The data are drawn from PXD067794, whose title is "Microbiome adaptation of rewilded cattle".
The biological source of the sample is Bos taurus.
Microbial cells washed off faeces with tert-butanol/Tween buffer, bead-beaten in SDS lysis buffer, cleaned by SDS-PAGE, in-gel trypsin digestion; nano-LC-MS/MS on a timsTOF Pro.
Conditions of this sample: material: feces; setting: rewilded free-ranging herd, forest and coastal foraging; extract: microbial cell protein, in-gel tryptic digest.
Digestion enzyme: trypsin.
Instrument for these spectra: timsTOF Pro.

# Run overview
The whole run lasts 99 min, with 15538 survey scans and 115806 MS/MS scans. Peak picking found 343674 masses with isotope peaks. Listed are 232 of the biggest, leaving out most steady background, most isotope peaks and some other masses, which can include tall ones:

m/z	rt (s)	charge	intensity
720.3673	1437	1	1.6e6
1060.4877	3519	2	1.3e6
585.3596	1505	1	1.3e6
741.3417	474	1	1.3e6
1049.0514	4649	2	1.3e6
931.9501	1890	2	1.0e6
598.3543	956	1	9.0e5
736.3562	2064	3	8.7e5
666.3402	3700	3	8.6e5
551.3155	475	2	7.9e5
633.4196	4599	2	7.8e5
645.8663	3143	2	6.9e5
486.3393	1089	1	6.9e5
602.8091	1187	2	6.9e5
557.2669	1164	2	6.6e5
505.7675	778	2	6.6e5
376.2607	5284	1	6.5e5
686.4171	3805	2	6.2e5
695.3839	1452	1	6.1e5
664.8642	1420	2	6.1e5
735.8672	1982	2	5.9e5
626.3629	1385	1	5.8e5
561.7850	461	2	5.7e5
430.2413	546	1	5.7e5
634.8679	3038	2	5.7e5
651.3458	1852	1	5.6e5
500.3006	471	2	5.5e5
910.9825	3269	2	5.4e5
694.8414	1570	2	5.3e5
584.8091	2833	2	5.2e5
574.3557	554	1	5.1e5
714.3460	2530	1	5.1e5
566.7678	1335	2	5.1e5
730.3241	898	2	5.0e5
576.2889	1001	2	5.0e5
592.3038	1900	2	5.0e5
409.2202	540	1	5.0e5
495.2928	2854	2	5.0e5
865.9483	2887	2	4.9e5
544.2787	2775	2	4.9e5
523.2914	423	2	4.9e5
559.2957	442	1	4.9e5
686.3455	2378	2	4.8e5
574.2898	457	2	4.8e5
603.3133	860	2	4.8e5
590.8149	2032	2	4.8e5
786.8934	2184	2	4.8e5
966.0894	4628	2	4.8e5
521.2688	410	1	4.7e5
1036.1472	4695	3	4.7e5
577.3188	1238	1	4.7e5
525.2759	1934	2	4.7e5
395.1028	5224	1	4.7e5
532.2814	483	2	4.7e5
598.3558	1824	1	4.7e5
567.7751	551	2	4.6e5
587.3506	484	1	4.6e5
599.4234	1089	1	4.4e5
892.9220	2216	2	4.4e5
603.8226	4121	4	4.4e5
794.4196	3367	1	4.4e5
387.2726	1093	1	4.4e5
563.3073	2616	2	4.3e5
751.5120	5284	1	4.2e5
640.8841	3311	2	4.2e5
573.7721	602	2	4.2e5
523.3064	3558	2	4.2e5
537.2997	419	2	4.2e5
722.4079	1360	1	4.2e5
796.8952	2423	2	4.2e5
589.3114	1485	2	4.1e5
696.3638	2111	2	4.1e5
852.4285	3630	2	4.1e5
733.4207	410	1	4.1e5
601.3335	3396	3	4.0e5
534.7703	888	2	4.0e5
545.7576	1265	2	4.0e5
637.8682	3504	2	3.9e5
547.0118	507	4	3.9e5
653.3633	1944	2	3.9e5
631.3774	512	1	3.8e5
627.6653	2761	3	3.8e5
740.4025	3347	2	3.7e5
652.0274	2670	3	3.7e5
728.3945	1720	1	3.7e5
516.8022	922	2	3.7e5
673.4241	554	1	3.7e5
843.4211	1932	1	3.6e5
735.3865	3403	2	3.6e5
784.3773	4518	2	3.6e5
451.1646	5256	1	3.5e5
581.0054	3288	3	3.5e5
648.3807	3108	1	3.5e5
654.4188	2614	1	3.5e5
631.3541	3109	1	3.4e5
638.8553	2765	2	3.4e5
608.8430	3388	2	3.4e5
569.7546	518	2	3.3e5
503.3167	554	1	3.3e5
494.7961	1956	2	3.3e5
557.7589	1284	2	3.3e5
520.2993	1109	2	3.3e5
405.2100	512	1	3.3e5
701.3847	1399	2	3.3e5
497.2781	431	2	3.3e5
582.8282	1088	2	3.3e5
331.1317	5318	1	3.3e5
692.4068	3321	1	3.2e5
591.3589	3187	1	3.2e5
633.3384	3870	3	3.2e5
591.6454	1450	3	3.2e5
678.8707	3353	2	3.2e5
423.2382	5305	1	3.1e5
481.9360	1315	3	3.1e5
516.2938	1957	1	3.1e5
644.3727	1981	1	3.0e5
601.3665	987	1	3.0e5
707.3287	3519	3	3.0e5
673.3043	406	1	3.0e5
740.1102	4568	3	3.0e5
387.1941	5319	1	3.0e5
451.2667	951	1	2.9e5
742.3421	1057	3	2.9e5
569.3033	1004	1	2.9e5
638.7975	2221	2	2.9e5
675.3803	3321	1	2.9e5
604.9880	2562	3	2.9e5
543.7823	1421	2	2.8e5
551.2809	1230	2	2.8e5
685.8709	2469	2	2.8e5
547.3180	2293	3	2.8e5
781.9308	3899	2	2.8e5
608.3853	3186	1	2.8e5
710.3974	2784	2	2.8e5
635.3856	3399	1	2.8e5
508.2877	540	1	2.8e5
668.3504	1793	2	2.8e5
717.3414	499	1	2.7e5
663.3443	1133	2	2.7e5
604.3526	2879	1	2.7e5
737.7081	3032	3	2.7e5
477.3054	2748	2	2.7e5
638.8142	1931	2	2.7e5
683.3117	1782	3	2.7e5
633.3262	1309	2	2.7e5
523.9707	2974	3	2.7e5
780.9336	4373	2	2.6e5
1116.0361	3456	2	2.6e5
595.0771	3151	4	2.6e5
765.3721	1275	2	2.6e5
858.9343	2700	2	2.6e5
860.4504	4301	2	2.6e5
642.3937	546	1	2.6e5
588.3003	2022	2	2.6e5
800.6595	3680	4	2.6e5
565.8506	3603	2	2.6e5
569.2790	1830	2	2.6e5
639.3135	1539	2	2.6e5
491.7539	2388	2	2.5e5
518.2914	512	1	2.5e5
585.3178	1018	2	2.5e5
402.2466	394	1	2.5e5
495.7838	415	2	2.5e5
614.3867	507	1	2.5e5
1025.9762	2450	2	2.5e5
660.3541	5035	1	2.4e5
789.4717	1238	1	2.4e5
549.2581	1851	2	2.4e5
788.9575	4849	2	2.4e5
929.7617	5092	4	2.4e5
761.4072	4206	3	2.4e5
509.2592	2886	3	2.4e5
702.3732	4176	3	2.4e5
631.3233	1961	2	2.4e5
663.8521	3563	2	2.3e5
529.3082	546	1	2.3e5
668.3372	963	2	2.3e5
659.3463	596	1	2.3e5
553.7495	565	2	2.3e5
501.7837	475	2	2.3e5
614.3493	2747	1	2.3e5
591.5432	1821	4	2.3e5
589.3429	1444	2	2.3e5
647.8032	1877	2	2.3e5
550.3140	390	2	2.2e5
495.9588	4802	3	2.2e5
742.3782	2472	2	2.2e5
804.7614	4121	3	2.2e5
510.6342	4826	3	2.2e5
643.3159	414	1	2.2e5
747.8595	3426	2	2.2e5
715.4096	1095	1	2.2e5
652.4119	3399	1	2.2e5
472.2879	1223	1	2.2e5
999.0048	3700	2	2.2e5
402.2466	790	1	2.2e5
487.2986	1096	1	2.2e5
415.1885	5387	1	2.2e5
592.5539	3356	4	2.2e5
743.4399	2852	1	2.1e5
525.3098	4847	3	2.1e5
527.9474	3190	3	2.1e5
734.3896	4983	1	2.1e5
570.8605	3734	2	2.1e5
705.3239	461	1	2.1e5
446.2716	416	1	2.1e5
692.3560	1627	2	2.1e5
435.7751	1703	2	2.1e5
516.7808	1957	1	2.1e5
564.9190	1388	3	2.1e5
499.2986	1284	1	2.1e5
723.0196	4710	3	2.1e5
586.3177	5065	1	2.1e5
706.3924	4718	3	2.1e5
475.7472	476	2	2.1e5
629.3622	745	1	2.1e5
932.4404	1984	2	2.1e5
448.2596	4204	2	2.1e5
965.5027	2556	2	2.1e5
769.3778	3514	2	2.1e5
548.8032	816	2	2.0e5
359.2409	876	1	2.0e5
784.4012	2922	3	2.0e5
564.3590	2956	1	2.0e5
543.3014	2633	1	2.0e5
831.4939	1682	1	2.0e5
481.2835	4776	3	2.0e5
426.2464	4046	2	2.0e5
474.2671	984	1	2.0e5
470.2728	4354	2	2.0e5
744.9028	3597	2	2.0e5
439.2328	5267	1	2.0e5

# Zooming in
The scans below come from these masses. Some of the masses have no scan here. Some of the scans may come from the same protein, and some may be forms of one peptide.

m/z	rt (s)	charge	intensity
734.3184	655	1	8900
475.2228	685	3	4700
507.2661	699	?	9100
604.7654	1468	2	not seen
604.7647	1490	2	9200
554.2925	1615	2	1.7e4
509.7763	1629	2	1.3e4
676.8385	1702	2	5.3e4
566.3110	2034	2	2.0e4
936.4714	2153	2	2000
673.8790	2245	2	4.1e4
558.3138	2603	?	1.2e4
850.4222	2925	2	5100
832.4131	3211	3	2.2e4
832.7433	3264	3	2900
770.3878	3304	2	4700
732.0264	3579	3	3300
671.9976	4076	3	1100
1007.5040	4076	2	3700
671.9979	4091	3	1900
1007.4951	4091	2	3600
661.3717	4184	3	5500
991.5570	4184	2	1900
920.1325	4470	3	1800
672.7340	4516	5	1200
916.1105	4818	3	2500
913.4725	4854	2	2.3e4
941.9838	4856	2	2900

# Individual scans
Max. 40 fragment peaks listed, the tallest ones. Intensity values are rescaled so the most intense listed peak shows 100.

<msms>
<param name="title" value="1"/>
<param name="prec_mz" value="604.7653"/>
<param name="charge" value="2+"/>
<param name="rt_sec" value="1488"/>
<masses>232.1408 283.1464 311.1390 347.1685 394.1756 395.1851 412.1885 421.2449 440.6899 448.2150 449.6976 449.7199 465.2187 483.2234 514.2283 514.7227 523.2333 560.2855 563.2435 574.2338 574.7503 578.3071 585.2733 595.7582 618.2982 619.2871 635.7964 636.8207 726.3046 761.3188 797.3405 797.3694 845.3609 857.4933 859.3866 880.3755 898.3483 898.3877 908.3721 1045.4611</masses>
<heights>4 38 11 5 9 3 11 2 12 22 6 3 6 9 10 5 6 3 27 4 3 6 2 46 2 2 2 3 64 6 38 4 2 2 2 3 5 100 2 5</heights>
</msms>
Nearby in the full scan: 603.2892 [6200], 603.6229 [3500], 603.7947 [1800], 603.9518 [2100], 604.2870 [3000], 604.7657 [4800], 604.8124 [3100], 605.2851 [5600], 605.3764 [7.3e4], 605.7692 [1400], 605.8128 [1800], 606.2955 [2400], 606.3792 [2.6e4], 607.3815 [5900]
Top hit: YFTAYDTN(+0.98)GR
Chance of being right: 98%
Fragment assignments: y2 at 232.14, y3 at 347.17, y4 at 448.22, y5 at 563.24, y6 at 726.30, y7 at 797.34, y8 at 898.39, y8(2+) at 449.70, y9 at 1045.46, y9(2+) at 523.23, b2 at 311.14, b3 at 412.19, b4 at 483.22, b6 at 761.32, y8-H2O at 880.38, y8-H2O(2+) at 440.69, y9-H2O(2+) at 514.23, y9-NH3(2+) at 514.72, b3-H2O at 394.18, b4-H2O at 465.22, a2 at 283.15, parent-H2O(2+) at 595.76

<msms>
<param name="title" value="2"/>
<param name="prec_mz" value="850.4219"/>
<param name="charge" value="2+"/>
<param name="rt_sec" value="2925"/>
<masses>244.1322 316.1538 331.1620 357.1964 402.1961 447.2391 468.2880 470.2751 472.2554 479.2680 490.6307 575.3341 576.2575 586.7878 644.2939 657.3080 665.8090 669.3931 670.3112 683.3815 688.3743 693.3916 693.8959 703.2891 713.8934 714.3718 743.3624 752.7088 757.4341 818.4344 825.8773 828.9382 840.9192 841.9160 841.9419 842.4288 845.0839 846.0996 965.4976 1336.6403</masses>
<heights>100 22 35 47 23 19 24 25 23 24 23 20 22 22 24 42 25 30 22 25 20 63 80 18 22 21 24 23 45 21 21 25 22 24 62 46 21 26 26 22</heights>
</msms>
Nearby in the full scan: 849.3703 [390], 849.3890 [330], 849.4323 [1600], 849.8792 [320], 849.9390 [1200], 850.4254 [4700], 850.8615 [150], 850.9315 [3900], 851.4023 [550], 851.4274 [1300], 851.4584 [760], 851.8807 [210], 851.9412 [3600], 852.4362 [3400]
Top hit: VWALGGVNTASQNASPQ
Chance of being right: 85%
Other contenders: something unlisted (prob. 15%)
Fragment assignments: y2 at 244.13, y3 at 331.16, y4 at 402.20, y6 at 644.29, b3 at 357.20, b4 at 470.28, b7 at 683.38, parent-NH3(2+) at 841.92

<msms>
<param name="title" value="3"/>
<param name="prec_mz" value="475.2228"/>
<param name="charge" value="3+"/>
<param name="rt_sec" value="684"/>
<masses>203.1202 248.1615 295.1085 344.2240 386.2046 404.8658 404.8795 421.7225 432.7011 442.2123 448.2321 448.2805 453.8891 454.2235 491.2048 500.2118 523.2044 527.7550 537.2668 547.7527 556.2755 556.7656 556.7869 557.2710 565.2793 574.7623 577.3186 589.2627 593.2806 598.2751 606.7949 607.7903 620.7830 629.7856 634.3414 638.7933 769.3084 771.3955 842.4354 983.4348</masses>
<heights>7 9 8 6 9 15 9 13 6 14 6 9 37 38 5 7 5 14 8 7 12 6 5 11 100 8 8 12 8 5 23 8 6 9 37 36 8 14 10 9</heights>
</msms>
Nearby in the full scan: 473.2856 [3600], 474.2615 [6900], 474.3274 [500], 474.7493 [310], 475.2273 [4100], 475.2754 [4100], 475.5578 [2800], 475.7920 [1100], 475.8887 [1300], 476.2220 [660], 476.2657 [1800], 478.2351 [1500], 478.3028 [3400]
Top hit: FM(+15.99)GTEAHGESITK
Chance of being right: 99%
Fragment assignments: y2 at 248.16, y4 at 448.28, y5 at 577.32, y6 at 634.34, y7 at 771.40, y7(2+) at 386.20, y8 at 842.44, y8(2+) at 421.72, y11(2+) at 565.28, y12(2+) at 638.79, b2 at 295.11, y3-NH3 at 344.22, y10-H2O(2+) at 527.76, y11-H2O(2+) at 556.28, y11-NH3(2+) at 556.77, y12-CH4SO(2+) at 606.79, y12-H2O(2+) at 629.79, b6-CH4SO at 589.26, b10-H2O(2+) at 523.20, parent-CH4SO(3+) at 453.89, parent-CH4SO(3+)+i at 454.22

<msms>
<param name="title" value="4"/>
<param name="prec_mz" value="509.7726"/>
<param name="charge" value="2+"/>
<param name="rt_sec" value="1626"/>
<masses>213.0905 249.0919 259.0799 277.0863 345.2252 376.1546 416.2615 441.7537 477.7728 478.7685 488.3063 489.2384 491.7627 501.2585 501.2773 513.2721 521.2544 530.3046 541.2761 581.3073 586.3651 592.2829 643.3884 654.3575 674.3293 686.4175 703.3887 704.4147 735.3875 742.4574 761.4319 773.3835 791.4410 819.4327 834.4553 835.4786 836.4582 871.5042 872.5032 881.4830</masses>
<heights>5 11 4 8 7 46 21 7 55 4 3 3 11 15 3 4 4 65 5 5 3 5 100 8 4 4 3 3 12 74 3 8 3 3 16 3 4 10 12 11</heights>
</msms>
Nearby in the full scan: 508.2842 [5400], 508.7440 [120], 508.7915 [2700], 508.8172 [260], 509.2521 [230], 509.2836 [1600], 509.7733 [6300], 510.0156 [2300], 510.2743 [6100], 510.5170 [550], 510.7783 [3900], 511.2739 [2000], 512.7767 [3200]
Top hit: M(+15.99)EVLQGLGR
Chance of being right: 70%
Other contenders: something unlisted (prob. 30%)
Fragment assignments: y3 at 345.23, y5 at 530.30, y6 at 643.39, y7 at 742.46, y8 at 871.50, b2 at 277.09, b3 at 376.15, b4 at 489.24, a2 at 249.09, parent-CH4SO(2+) at 477.77, parent-NH3(2+) at 501.26

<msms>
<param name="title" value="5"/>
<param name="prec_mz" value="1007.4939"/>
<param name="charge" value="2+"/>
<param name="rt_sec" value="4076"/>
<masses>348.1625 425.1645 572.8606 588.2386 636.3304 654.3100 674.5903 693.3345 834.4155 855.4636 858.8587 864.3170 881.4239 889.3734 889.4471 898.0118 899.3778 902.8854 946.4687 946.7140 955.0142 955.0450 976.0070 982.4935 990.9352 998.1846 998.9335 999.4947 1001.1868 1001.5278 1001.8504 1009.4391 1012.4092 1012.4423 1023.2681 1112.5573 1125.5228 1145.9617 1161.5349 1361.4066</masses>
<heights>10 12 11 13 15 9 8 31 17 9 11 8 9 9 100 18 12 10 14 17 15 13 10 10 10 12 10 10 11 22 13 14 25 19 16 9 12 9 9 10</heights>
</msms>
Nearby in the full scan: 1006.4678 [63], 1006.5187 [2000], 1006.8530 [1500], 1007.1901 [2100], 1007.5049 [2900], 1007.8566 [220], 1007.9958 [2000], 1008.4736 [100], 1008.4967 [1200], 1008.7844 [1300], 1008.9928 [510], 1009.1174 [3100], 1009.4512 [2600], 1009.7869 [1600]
Top hit: LAM(+31.99)QEFM(+15.99)ILPVGAENFR
Chance of being right: 40%
Other contenders: something unlisted (prob. 60%)
Fragment assignments: y6 at 693.33, y8 at 889.45, b3 at 348.16, b7 at 899.38, b8 at 1012.44, b9 at 1125.52, b5-NH3 at 588.24

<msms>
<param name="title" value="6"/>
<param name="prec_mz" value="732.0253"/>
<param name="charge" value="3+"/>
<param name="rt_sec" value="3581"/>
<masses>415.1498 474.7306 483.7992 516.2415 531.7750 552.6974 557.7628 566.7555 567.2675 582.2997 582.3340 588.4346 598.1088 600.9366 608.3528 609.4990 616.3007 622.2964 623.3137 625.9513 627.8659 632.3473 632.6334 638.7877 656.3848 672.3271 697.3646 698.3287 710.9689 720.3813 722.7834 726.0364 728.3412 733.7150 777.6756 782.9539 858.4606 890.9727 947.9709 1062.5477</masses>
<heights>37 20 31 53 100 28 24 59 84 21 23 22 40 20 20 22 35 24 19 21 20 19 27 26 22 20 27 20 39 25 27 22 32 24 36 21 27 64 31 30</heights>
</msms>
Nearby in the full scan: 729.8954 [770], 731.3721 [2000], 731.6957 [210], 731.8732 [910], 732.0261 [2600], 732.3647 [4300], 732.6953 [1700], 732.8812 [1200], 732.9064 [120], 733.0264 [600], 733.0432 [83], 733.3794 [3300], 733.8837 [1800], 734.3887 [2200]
Top hit: SPDDPSRYITPDELANLYK
Chance of being right: 90%
Fragment assignments: y9 at 1062.55, y9(2+) at 531.78, y10(2+) at 582.30, y12(2+) at 720.38, y16(2+) at 947.97, b4 at 415.15, b9(2+) at 516.24, y8-NH3(2+) at 474.73, b10-H2O(2+) at 557.76

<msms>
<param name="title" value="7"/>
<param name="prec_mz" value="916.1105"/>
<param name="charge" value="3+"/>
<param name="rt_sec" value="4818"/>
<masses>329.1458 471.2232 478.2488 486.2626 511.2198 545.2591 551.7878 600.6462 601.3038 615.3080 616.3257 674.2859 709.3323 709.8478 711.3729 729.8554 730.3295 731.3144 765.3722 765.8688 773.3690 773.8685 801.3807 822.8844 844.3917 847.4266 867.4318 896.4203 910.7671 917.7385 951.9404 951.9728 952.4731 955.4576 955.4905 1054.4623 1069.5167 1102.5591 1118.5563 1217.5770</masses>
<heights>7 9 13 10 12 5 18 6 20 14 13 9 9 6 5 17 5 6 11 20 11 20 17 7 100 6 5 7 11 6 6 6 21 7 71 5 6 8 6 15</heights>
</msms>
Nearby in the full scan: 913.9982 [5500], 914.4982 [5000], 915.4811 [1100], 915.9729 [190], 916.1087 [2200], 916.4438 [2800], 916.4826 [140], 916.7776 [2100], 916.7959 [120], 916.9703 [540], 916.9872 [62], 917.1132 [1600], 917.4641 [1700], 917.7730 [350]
Top hit: TM(+15.99)VYYGLPFIQEADFPFNSYLSK
Chance of being right: 90%
Fragment assignments: y6 at 711.37, y8 at 955.49, y8(2+) at 478.25, y9 at 1102.56, y9(2+) at 551.79, y10 at 1217.58, y12(2+) at 709.33, y13(2+) at 773.37, y16(2+) at 951.97, y19(2+) at 1118.56, b4 at 511.22, b5 at 674.29, b6 at 731.31, b7 at 844.39, internal-QEA at 329.15, y13(2+)+i at 773.87

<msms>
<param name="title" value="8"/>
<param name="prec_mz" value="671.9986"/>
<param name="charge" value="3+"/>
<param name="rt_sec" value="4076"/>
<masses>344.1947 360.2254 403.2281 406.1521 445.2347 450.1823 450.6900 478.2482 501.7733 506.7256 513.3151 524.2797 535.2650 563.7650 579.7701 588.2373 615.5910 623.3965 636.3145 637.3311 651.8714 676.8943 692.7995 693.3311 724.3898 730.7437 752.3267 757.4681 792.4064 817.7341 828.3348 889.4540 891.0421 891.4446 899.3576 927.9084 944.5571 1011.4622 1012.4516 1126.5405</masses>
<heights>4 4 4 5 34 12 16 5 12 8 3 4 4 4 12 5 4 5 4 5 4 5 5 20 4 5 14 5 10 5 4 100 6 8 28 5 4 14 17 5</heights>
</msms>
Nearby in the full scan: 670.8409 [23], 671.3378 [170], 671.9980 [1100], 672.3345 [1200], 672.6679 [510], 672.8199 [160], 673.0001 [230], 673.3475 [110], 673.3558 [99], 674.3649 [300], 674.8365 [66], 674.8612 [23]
Top hit: LAM(+31.99)QEFM(+15.99)ILPVGAENFR
Chance of being right: 35%
Other contenders: something unlisted (prob. 65%)
Fragment assignments: y5 at 636.31, y6 at 693.33, y7 at 792.41, y8 at 889.45, y8(2+) at 445.23, y9(2+) at 501.77, b6 at 752.33, b7 at 899.36, b8 at 1012.45, b5-NH3 at 588.24

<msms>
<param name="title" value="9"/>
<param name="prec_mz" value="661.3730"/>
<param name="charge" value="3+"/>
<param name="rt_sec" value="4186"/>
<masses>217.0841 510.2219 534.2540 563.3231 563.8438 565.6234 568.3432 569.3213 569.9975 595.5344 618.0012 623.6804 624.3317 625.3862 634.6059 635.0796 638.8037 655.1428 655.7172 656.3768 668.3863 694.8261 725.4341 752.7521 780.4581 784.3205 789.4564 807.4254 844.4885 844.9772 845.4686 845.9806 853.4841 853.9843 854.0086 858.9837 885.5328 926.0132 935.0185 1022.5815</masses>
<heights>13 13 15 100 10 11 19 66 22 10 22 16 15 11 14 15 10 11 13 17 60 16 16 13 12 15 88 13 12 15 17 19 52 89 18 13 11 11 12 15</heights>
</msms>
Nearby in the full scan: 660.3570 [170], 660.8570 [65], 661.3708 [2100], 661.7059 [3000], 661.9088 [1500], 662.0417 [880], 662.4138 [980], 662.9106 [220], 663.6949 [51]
Top hit: LYQELSLLHANELLLGR
Chance of being right: 99%
Fragment assignments: y8 at 885.53, y9 at 1022.58, y10(2+) at 568.34, y12(2+) at 668.39, y14(2+) at 789.46, y15(2+) at 853.48, y16(2+) at 935.02, y16(3+) at 623.68, b4 at 534.25, y14-H2O(2+) at 780.46, y15-H2O(2+) at 844.49, y15-NH3(2+) at 844.98, y16-H2O(2+) at 926.01, y15(2+)+i at 853.98

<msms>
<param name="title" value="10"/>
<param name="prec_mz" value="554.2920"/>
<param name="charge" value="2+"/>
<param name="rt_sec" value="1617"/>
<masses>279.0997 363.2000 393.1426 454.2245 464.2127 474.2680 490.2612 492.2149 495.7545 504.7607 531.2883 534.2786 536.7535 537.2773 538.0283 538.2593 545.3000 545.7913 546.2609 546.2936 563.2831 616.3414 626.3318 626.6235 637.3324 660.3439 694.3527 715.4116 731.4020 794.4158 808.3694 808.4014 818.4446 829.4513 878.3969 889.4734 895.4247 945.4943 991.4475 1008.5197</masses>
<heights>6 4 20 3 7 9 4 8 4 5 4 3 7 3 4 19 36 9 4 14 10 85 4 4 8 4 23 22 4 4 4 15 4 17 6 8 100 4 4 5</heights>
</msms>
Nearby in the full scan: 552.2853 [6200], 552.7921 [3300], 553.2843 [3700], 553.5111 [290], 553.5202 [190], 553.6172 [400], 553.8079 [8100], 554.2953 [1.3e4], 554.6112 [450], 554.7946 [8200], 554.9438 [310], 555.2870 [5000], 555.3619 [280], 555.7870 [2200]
Top hit: VLSNGVEFSR
Chance of being right: 99%
Fragment assignments: y4 at 538.26, y5 at 637.33, y6 at 694.35, y7 at 808.40, y8 at 895.42, y9 at 1008.52, y9(2+) at 504.76, y8-NH3 at 878.40, y9-H2O(2+) at 495.75, b5-NH3 at 454.22

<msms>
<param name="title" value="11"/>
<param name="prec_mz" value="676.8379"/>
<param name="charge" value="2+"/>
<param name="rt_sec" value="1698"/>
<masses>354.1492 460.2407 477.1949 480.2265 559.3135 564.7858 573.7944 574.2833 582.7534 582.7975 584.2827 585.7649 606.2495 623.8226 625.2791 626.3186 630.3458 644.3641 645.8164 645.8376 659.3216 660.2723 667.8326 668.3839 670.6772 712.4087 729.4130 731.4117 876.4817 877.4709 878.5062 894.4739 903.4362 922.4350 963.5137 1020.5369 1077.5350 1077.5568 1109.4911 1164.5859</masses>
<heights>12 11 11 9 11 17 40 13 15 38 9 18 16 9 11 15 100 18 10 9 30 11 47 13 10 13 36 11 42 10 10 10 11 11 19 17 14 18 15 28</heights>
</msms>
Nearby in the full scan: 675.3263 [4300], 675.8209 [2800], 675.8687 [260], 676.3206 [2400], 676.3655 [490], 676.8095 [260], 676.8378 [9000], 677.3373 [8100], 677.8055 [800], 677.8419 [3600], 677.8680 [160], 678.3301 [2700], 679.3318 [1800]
Top hit: TSSGGSFVATDVPK
Chance of being right: 99%
Fragment assignments: y5 at 559.31, y6 at 630.35, y7 at 729.41, y8 at 876.48, y9 at 963.51, y10 at 1020.54, y11 at 1077.56, y12 at 1164.59, y12(2+) at 582.80, y13(2+) at 626.32, b6 at 477.19, y12-H2O(2+) at 573.79, y12-NH3(2+) at 574.28, b7-H2O at 606.25, parent-H2O(2+) at 667.83

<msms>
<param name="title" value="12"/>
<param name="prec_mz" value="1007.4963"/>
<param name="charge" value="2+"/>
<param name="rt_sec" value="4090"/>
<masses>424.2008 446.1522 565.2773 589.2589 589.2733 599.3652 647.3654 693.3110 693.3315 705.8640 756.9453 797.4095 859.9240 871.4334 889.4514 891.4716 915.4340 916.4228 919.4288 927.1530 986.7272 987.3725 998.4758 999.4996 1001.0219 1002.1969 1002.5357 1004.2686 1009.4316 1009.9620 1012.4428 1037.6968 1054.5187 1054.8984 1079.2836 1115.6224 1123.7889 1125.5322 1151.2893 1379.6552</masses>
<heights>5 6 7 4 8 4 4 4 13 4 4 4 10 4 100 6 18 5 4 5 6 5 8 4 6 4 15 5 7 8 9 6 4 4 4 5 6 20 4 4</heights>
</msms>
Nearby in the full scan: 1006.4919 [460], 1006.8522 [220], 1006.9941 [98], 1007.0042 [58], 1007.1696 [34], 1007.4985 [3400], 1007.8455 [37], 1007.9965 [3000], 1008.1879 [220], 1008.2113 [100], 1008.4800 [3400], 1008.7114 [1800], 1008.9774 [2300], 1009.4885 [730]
Top hit: LAM(+15.99)QEFM(+31.99)ILPVGAENFR
Chance of being right: 40%
Other contenders: something unlisted (prob. 60%)
Fragment assignments: y4 at 565.28, y6 at 693.33, y8 at 889.45, y9 at 1002.54, y10 at 1115.62, y15(2+) at 915.43, b5 at 589.26, b8 at 1012.44, b9 at 1125.53, y8-H2O at 871.43

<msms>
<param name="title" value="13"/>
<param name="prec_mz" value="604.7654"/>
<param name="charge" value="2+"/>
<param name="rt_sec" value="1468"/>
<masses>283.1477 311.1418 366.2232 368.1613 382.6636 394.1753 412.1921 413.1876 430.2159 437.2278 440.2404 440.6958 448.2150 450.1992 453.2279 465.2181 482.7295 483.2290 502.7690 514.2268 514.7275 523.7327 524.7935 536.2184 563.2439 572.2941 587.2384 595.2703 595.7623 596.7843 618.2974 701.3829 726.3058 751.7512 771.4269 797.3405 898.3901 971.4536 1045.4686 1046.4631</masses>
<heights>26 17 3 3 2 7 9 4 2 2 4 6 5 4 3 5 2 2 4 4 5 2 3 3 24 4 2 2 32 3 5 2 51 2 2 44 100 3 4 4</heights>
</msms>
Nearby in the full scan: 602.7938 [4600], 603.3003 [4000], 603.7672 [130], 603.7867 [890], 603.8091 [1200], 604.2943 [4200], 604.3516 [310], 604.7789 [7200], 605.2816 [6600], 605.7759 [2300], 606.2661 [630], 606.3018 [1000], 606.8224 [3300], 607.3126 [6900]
The same precursor as scan 1 and at about the same time. Shared peaks include that scan's b3, b4, y4, y5, y6, y7, y8 and y9.
Top hit: YFTAYDTN(+0.98)GR
Chance of being right: 90%
Fragment assignments: y4 at 448.22, y5 at 563.24, y6 at 726.31, y7 at 797.34, y8 at 898.39, y9 at 1045.47, b2 at 311.14, b3 at 412.19, b4 at 483.23, y8-H2O(2+) at 440.70, y9-H2O(2+) at 514.23, y9-NH3(2+) at 514.73, b3-H2O at 394.18, b4-H2O at 465.22, a2 at 283.15, parent-H2O(2+) at 595.76, y9+i at 1046.46

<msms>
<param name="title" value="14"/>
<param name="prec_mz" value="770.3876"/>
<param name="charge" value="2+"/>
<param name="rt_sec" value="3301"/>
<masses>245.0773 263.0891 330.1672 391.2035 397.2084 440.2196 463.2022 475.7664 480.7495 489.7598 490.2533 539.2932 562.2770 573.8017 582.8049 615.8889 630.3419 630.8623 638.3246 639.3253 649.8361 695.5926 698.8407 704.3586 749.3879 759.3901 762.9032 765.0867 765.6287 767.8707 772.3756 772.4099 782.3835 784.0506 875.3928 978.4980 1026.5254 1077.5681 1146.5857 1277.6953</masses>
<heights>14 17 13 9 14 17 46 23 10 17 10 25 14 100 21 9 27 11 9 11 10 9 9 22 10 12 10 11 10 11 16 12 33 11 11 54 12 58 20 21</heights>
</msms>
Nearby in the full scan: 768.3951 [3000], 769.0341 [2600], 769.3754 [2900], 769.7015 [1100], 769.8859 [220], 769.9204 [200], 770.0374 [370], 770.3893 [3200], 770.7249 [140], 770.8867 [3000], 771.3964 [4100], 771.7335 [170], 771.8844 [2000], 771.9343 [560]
Top hit: SFIRDYPVVSIED
Chance of being right: 99%
Fragment assignments: y2 at 263.09, y4 at 463.20, y5 at 562.28, b6 at 782.38, b7(2+) at 440.22, b8 at 978.50, b8(2+) at 489.76, b9 at 1077.57, b9(2+) at 539.29, b10(2+) at 582.80, b11 at 1277.70, y2-H2O at 245.08, b8-H2O(2+) at 480.75, b10-H2O at 1146.59, b10-H2O(2+) at 573.80, b11-H2O(2+) at 630.34, internal-SIE at 330.17

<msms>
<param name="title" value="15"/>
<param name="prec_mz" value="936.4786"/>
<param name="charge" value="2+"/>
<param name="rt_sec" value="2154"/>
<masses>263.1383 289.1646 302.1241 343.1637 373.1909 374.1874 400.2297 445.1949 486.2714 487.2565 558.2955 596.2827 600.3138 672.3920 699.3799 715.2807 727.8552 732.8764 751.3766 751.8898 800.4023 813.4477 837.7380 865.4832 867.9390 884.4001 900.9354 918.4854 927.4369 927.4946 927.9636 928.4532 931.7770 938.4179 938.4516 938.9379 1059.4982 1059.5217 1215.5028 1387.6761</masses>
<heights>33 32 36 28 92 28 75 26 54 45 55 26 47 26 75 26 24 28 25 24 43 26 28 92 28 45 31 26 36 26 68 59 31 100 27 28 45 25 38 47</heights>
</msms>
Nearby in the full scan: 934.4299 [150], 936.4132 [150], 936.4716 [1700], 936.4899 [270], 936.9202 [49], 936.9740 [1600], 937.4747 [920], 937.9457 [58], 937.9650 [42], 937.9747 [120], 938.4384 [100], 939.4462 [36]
Top hit: VW(+15.99)ALGGVNTASQNASPQR
Chance of being right: 40%
Other contenders: something unlisted (prob. 60%)
Fragment assignments: y3 at 400.23, y4 at 487.26, y5 at 558.30, y7 at 800.40, y10 at 1059.52, b3 at 373.19, b4 at 486.27, b6 at 600.31, b7 at 699.38, parent-NH3(2+) at 927.96

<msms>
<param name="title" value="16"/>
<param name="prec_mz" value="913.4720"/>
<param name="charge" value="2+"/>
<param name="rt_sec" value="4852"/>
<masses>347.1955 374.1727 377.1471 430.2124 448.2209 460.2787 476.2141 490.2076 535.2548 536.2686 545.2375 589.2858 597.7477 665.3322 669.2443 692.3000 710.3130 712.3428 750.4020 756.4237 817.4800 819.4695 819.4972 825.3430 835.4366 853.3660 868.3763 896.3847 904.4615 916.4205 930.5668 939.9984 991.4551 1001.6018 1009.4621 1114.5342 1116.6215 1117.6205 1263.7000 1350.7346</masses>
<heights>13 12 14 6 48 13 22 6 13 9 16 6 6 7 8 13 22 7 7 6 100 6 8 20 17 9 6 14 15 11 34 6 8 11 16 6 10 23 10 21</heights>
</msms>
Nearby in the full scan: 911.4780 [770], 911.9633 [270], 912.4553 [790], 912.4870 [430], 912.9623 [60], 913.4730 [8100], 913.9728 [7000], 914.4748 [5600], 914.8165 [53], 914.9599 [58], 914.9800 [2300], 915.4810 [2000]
Top hit: GVDGFSFDALPFLLEAK
Chance of being right: 99%
Fragment assignments: y3 at 347.20, y4 at 460.28, y7 at 817.48, y8 at 930.57, y9 at 1001.60, y10 at 1116.62, y11 at 1263.70, y12 at 1350.73, y15(2+) at 835.44, b5 at 476.21, b7 at 710.31, b8 at 825.34, b9 at 896.38, b10 at 1009.46, b6-H2O at 545.24, b7-H2O at 692.30, b10-H2O at 991.46, a5 at 448.22, parent-H2O(2+) at 904.46

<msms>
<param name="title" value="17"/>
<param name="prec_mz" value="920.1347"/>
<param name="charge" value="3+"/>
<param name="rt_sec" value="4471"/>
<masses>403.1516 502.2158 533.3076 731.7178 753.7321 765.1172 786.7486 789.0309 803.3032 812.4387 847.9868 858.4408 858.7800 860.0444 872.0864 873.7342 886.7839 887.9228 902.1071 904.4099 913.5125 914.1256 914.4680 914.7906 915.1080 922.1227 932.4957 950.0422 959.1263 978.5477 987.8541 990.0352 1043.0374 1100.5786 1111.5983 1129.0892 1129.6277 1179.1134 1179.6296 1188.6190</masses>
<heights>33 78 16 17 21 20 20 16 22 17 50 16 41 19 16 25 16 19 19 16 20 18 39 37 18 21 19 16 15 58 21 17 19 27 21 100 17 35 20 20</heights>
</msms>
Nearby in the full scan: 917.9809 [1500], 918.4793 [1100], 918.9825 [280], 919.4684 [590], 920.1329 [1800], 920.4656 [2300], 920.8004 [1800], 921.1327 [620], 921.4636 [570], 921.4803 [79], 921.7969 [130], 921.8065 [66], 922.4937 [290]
Top hit: DATN(+0.98)VGDEGGFAPNILENKEALELLK
Chance of being right: 50%
Other contenders: something unlisted (prob. 50%)
Fragment assignments: y15(2+) at 847.99, y17(2+) at 950.04, y18(2+) at 978.55, y20(2+) at 1100.58, y21(2+) at 1129.09, b4 at 403.15, b5 at 502.22, b8 at 803.30, parent-H2O(3+) at 914.13, parent-NH3(3+) at 914.47

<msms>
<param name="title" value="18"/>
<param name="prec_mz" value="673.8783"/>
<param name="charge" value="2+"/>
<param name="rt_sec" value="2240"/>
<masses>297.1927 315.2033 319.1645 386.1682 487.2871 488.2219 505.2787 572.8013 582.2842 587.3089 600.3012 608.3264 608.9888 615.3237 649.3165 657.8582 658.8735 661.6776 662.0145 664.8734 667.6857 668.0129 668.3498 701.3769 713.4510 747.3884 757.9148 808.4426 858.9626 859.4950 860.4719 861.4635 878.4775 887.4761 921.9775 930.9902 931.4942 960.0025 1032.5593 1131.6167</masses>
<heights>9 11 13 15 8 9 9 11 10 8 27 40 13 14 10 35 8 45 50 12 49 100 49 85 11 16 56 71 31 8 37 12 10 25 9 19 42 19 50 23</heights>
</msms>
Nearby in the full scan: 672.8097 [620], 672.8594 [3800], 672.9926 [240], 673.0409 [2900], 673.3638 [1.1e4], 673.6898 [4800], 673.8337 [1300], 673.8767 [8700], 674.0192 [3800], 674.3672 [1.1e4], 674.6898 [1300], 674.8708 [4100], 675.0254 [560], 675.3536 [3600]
Top hit: SKVTALIESVDGK
Chance of being right: 99%
Fragment assignments: y3 at 319.16, y7 at 747.39, y8 at 860.47, y9 at 931.49, y10 at 1032.56, y11 at 1131.62, b3 at 315.20, b5 at 487.29, b7 at 713.45, b3-H2O at 297.19, parent-H2O(2+) at 664.87

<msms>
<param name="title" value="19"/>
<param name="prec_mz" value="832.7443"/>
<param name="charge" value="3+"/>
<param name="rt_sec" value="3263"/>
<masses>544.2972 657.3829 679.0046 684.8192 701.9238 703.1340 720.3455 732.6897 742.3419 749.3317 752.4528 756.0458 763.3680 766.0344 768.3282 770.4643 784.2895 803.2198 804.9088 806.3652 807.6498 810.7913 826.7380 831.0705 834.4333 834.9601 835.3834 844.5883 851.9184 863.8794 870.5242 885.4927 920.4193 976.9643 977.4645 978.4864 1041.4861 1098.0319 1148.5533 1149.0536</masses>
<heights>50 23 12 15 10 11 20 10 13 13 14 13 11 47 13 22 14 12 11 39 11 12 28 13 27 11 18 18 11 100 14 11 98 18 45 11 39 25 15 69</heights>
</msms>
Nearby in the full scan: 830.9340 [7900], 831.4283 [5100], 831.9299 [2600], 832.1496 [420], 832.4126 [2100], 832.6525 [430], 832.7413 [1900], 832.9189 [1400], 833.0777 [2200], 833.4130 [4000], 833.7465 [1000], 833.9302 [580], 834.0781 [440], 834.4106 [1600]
Top hit: TVTLELLDN(+0.98)GAGADATKDDGIYSR
Chance of being right: 80%
Other contenders: something unlisted (prob. 20%)
Fragment assignments: y13(2+) at 684.82, y14(2+) at 720.35, y16(2+) at 806.37, y17(2+) at 863.88, y18(2+) at 920.42, y19(2+) at 976.96, y20(2+) at 1041.49, y21(2+) at 1098.03, y22(2+) at 1148.55, y22(3+) at 766.03, b5 at 544.30, b6 at 657.38, b7 at 770.46, b8 at 885.49, b7-H2O at 752.45, parent-H2O(3+) at 826.74

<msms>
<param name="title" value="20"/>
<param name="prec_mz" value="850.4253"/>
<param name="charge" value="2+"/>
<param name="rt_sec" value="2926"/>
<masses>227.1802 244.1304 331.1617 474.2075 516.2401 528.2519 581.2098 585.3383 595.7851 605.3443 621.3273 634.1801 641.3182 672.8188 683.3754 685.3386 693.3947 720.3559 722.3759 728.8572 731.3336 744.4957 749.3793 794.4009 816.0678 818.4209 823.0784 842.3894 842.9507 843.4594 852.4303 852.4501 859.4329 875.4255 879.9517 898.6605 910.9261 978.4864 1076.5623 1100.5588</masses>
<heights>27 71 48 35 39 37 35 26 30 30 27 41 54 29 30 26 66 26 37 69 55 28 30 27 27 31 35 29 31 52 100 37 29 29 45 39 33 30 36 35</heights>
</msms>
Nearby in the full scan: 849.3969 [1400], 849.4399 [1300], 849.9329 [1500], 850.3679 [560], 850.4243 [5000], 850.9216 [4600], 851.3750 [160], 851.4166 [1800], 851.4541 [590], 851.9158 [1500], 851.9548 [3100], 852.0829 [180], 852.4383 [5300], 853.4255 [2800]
Same precursor as scan 2 and at about the same time. Shared peaks include that scan's b7, y2 and y3.
Top hit: VWALGGVNTASQNASPQ
Chance of being right: 80%
Other contenders: something unlisted (prob. 20%)
Fragment assignments: y2 at 244.13, y3 at 331.16, y5 at 516.24, y7 at 731.33, b7 at 683.38

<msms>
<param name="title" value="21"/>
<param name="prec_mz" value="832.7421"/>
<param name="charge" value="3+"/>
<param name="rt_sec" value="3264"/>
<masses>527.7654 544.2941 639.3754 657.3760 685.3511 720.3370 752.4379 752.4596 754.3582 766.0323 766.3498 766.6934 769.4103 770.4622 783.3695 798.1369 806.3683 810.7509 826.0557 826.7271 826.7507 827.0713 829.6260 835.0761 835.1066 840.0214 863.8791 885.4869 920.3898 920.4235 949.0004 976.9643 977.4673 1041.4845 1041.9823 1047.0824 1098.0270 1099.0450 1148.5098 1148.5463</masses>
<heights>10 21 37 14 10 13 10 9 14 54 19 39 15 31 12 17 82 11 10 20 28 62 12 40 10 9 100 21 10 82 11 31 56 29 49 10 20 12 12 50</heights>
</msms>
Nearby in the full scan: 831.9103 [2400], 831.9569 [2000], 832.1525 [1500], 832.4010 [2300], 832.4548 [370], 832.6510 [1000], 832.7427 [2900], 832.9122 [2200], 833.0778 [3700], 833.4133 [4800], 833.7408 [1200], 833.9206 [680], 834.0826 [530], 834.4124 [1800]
Top hit: TVTLELLDN(+0.98)GAGADATKDDGIYSR
Chance of being right: 80%
Other contenders: something unlisted (prob. 20%)
Fragment assignments: y9(2+) at 527.77, y14(2+) at 720.34, y16(2+) at 806.37, y17(2+) at 863.88, y18(2+) at 920.42, y19(2+) at 976.96, y20(2+) at 1041.48, y21(2+) at 1098.03, y22(2+) at 1148.55, y22(3+) at 766.03, b5 at 544.29, b6 at 657.38, b7 at 770.46, b8 at 885.49, b6-H2O at 639.38, b7-H2O at 752.46, parent-H2O(3+) at 826.73, parent-NH3(3+) at 827.07, y19(2+)+i at 977.47, y20(2+)+i at 1041.98

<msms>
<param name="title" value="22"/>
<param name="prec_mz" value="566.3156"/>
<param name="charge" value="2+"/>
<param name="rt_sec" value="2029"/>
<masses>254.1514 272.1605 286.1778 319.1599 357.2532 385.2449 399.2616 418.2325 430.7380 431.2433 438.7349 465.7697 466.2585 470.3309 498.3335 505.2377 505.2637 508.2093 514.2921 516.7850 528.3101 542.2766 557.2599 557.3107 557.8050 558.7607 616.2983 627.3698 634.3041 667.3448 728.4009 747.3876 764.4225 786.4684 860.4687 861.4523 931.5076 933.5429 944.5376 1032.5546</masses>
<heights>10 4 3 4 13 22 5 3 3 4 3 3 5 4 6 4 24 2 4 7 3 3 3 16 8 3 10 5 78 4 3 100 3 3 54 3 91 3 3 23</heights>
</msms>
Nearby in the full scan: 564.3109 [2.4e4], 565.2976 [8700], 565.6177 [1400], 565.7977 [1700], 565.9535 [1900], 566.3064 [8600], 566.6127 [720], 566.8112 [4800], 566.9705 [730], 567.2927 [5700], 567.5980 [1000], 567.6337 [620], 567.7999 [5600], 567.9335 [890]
Against scan 18, this peptide measures about 215.13 Da lighter. The peaks in common include scan 18's y3, y7, y8, y9 and y10. Moved by the same mass: scan 18's b5 to 272.16 (b3 here), b7 to 498.33 (b5 here).
Top hit: VTALIESVDGK
Chance of being right: 99%
Fragment assignments: y3 at 319.16, y4 at 418.23, y5 at 505.26, y6 at 634.30, y7 at 747.39, y8 at 860.47, y8(2+) at 430.74, y9 at 931.51, y9(2+) at 466.26, y10 at 1032.55, y10(2+) at 516.79, b3 at 272.16, b4 at 385.24, b5 at 498.33, b6 at 627.37, y6-H2O at 616.30, b3-H2O at 254.15, a5 at 470.33, parent-H2O(2+) at 557.31, parent-NH3(2+) at 557.81, internal-TAL at 286.18, internal-TALI at 399.26

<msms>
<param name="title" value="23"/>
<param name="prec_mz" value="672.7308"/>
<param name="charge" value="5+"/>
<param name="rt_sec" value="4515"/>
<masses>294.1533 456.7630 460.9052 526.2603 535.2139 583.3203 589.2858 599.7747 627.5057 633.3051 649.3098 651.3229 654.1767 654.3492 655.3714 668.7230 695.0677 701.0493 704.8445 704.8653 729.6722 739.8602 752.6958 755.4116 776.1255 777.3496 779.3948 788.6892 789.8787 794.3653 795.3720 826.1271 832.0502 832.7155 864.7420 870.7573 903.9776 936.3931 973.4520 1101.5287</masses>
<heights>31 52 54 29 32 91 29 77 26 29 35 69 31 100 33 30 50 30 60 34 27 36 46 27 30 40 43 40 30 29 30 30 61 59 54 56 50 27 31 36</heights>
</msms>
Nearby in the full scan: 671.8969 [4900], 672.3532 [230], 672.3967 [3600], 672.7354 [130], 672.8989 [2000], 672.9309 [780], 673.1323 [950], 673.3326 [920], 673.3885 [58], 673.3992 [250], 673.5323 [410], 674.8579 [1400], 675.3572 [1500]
Top hit: HGVEDFREIDPIFGTM(+15.99)KDFENLVAAIHDK
Chance of being right: 60%
Other contenders: something unlisted (prob. 40%)
Fragment assignments: y5 at 583.32, y6 at 654.35, y17(3+) at 651.32, b3 at 294.15, b10(2+) at 599.77, b12(2+) at 704.84, b21(3+) at 832.05

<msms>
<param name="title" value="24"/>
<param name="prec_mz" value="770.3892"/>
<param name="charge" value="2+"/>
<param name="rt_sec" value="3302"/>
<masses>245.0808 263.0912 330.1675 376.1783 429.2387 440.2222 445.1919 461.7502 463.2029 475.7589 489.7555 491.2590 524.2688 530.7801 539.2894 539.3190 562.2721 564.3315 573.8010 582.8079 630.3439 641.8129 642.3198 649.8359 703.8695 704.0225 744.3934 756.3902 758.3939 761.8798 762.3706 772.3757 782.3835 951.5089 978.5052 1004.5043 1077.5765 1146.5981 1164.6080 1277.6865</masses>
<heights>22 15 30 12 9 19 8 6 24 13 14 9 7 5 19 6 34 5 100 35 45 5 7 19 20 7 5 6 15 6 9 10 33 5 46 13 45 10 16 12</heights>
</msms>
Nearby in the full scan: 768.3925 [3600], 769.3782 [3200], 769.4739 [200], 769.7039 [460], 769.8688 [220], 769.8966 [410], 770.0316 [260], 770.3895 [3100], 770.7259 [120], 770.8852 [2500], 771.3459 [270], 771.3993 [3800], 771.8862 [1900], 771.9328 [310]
The same precursor as scan 14 and at about the same time. Shared peaks include scan 14's b8(2+), b9, b9(2+), b10(2+), b11, y2, y4 and y5.
Top hit: SFIRDYPVVSIED
Chance of being right: 99%
Fragment assignments: y2 at 263.09, y4 at 463.20, y5 at 562.27, y7 at 758.39, b6 at 782.38, b7(2+) at 440.22, b8 at 978.51, b8(2+) at 489.76, b9 at 1077.58, b9(2+) at 539.29, b10 at 1164.61, b10(2+) at 582.81, b11 at 1277.69, b12(2+) at 703.87, y2-H2O at 245.08, y4-H2O at 445.19, b9-NH3(2+) at 530.78, b10-H2O at 1146.60, b10-H2O(2+) at 573.80, b11-H2O(2+) at 630.34, parent-NH3(2+) at 761.88, internal-SIE at 330.17

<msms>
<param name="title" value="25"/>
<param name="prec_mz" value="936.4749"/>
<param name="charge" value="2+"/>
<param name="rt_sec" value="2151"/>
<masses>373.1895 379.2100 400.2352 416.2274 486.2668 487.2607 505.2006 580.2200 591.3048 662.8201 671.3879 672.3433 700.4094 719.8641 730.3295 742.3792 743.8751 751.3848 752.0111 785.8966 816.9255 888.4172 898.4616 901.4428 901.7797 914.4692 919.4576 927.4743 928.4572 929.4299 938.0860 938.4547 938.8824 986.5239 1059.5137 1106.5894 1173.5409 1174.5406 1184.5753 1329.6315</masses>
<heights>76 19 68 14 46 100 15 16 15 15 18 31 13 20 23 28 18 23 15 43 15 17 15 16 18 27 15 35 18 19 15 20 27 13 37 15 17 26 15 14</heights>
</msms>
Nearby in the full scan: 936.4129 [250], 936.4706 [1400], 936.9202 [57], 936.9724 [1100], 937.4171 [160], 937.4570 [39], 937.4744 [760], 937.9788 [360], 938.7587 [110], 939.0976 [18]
Top hit: VW(+15.99)ALGGVNTASQNASPQR
Chance of being right: 70%
Other contenders: something unlisted (prob. 30%)
Fragment assignments: y3 at 400.24, y4 at 487.26, y6 at 672.34, y10 at 1059.51, y11 at 1173.54, y13 at 1329.63, y16(2+) at 785.90, b3 at 373.19, b4 at 486.27, b9 at 914.47, parent-H2O(2+) at 927.47

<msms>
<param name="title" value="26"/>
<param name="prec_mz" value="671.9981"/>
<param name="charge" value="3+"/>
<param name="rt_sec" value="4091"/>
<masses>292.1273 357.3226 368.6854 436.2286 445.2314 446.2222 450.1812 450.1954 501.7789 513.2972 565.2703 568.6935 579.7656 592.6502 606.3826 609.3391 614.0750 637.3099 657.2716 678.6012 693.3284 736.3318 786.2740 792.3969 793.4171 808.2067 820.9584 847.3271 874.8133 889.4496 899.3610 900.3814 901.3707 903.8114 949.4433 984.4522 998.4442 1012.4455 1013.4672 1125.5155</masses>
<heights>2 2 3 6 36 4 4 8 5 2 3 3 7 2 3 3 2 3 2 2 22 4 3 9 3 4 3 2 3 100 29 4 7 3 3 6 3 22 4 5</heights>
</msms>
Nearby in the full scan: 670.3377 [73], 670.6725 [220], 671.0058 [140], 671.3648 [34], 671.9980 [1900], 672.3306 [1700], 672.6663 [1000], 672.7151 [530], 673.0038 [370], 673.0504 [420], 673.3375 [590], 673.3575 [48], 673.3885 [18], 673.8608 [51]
Top hit: LAM(+15.99)QEFM(+31.99)ILPVGAENFR
Chance of being right: 90%
Fragment assignments: y3 at 436.23, y4 at 565.27, y6 at 693.33, y7 at 792.40, y8 at 889.45, y8(2+) at 445.23, b6 at 736.33, b7 at 899.36, b8 at 1012.45, a8 at 984.45

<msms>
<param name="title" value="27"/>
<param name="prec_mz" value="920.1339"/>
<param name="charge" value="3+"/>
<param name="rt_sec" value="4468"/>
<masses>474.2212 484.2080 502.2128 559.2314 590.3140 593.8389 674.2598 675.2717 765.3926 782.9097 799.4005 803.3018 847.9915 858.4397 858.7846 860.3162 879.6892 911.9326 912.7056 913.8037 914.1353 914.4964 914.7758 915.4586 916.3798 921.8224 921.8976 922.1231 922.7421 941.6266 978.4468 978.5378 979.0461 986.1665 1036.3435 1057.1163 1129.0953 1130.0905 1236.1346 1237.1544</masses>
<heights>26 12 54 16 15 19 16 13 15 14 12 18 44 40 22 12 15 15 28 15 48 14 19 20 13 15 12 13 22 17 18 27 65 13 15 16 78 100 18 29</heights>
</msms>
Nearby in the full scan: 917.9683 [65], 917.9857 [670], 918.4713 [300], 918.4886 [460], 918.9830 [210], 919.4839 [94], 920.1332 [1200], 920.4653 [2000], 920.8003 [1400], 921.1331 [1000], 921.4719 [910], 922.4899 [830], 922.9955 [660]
Top hit: DATN(+0.98)VGDEGGFAPNILENKEALELLK
Chance of being right: 80%
Other contenders: something unlisted (prob. 20%)
Fragment assignments: y10(2+) at 593.84, y15(2+) at 847.99, y18(2+) at 978.54, y21(2+) at 1129.10, y23(2+) at 1236.13, b5 at 502.21, b6 at 559.23, b7 at 674.26, b8 at 803.30, b9 at 860.32, b5-H2O at 484.21, a5 at 474.22, parent-H2O(3+) at 914.14

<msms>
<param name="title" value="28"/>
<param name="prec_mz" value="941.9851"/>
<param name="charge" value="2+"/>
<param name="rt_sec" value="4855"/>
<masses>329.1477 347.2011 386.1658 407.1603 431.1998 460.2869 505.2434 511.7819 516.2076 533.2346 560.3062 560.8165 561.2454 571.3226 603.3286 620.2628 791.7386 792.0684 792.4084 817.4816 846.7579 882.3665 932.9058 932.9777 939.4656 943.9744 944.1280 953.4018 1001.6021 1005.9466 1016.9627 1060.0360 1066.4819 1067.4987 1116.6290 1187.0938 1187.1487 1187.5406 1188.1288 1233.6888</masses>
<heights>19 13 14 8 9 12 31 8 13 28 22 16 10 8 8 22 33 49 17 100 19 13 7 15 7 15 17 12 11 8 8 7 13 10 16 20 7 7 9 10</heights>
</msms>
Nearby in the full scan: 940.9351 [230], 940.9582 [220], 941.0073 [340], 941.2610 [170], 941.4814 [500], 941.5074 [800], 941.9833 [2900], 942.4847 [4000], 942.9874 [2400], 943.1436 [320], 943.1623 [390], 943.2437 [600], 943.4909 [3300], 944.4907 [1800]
Compared with scan 16, this peptide measures about 57.03 Da heavier. Shared peaks include that scan's y7, y9 and y10. Moved by the same mass: that scan's b5 to 533.23, b8 to 882.37, b9 to 953.40, b10 to 1066.48.
Top hit: (+57.02)-GVDGFSFDALPFLLEAK
Chance of being right: 75%
Other contenders: something unlisted (prob. 25%)
Fragment assignments: y7 at 817.48, y9 at 1001.60, y10 at 1116.63, b3 at 329.15, b4 at 386.17, b5 at 533.23, b6 at 620.26, b8 at 882.37, b9 at 953.40, b10 at 1066.48, a5 at 505.24, parent-H2O(2+) at 932.98

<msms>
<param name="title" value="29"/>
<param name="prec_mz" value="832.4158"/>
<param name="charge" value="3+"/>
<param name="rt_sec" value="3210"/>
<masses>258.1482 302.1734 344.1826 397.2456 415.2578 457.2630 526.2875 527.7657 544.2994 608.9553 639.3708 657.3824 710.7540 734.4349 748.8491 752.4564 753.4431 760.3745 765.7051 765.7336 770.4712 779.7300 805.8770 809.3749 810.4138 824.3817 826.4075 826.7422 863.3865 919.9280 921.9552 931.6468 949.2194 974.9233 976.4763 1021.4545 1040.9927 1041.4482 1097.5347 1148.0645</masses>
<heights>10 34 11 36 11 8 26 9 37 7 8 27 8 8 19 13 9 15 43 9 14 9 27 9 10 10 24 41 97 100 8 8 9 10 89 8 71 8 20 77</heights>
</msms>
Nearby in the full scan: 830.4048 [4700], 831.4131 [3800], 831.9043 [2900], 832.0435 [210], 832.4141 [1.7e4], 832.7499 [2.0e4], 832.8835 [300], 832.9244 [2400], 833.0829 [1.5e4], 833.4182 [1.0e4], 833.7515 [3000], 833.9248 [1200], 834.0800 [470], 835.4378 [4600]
Top hit: TVTLELLDNGAGADATKDDGIYSR
Chance of being right: 90%
Fragment assignments: y9(2+) at 527.77, y15(2+) at 748.85, y16(2+) at 805.88, y17(2+) at 863.39, y18(2+) at 919.93, y19(2+) at 976.48, y20(2+) at 1040.99, y21(2+) at 1097.53, y22(2+) at 1148.06, b3 at 302.17, b4 at 415.26, b5 at 544.30, b6 at 657.38, b7 at 770.47, b4-H2O at 397.25, b5-H2O at 526.29, b6-H2O at 639.37, b7-H2O at 752.46, parent-H2O(3+) at 826.41, parent-NH3(3+) at 826.74, internal-TLE at 344.18

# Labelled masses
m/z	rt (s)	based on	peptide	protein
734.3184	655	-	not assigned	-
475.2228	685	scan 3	FM(+15.99)GTEAHGESITK	SLC3A1
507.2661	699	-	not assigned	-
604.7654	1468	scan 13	YFTAYDTN(+0.98)GR	CLCA1
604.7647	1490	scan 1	YFTAYDTN(+0.98)GR	CLCA1
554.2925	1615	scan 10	VLSNGVEFSR	GALM
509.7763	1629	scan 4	M(+15.99)EVLQGLGR (uncertain)	-
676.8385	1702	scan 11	TSSGGSFVATDVPK	CLCA1
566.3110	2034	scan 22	VTALIESVDGK	CLCA1
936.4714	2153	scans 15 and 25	VW(+15.99)ALGGVNTASQNASPQR (uncertain)	CLCA1, if the peptide is right
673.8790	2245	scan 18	SKVTALIESVDGK	CLCA1
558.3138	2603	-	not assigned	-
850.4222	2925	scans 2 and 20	VWALGGVNTASQNASPQ	CLCA1
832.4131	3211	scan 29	TVTLELLDNGAGADATKDDGIYSR	CLCA1
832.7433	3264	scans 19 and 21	TVTLELLDN(+0.98)GAGADATKDDGIYSR (uncertain)	CLCA1, if the peptide is right
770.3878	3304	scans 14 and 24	SFIRDYPVVSIED	ENO1
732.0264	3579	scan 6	SPDDPSRYITPDELANLYK	ENO1
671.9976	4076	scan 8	LAM(+31.99)QEFM(+15.99)ILPVGAENFR (only a guess)	ENO1, if the peptide is right
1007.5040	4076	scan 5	LAM(+31.99)QEFM(+15.99)ILPVGAENFR (only a guess)	ENO1, if the peptide is right
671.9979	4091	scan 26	LAM(+15.99)QEFM(+31.99)ILPVGAENFR	ENO1
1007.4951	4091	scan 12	LAM(+15.99)QEFM(+31.99)ILPVGAENFR (only a guess)	ENO1, if the peptide is right
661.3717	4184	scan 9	LYQELSLLHANELLLGR	SLC3A1
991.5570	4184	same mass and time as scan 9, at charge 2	LYQELSLLHANELLLGR	SLC3A1
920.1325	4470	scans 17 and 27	DATN(+0.98)VGDEGGFAPNILENKEALELLK (uncertain)	ENO1, if the peptide is right
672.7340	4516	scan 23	HGVEDFREIDPIFGTM(+15.99)KDFENLVAAIHDK (uncertain)	SLC3A1, if the peptide is right
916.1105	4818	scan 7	TM(+15.99)VYYGLPFIQEADFPFNSYLSK	SLC3A1
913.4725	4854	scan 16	GVDGFSFDALPFLLEAK	SLC3A1
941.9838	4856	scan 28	(+57.02)-GVDGFSFDALPFLLEAK (uncertain)	SLC3A1, if the peptide is right

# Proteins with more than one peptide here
- Scans 1, 2, 11, 13, 18, 22 and 29: 6 peptides of Calcium-activated chloride channel regulator 1 (CLCA1, F1MGZ5). These scans cover residues 624-670, 675-691 and 729-742 of its 909 residues. Scans 15, 19, 20, 21 and 25 may belong here too.
- Scans 3, 7, 9 and 16: 4 peptides of Amino acid transporter heavy chain SLC3A1 (SLC3A1, Q3SZF7). These scans cover residues 307-323, 380-415 and 551-567 of its 685 residues. Scans 23 and 28 may belong here too.
- Scans 6, 14, 24 and 26: 3 peptides of Alpha-enolase (ENO1, Q9XSJ4). These scans cover residues 163-179 and 263-294 of its 434 residues. Scans 5, 8, 12, 17 and 27 may belong here too.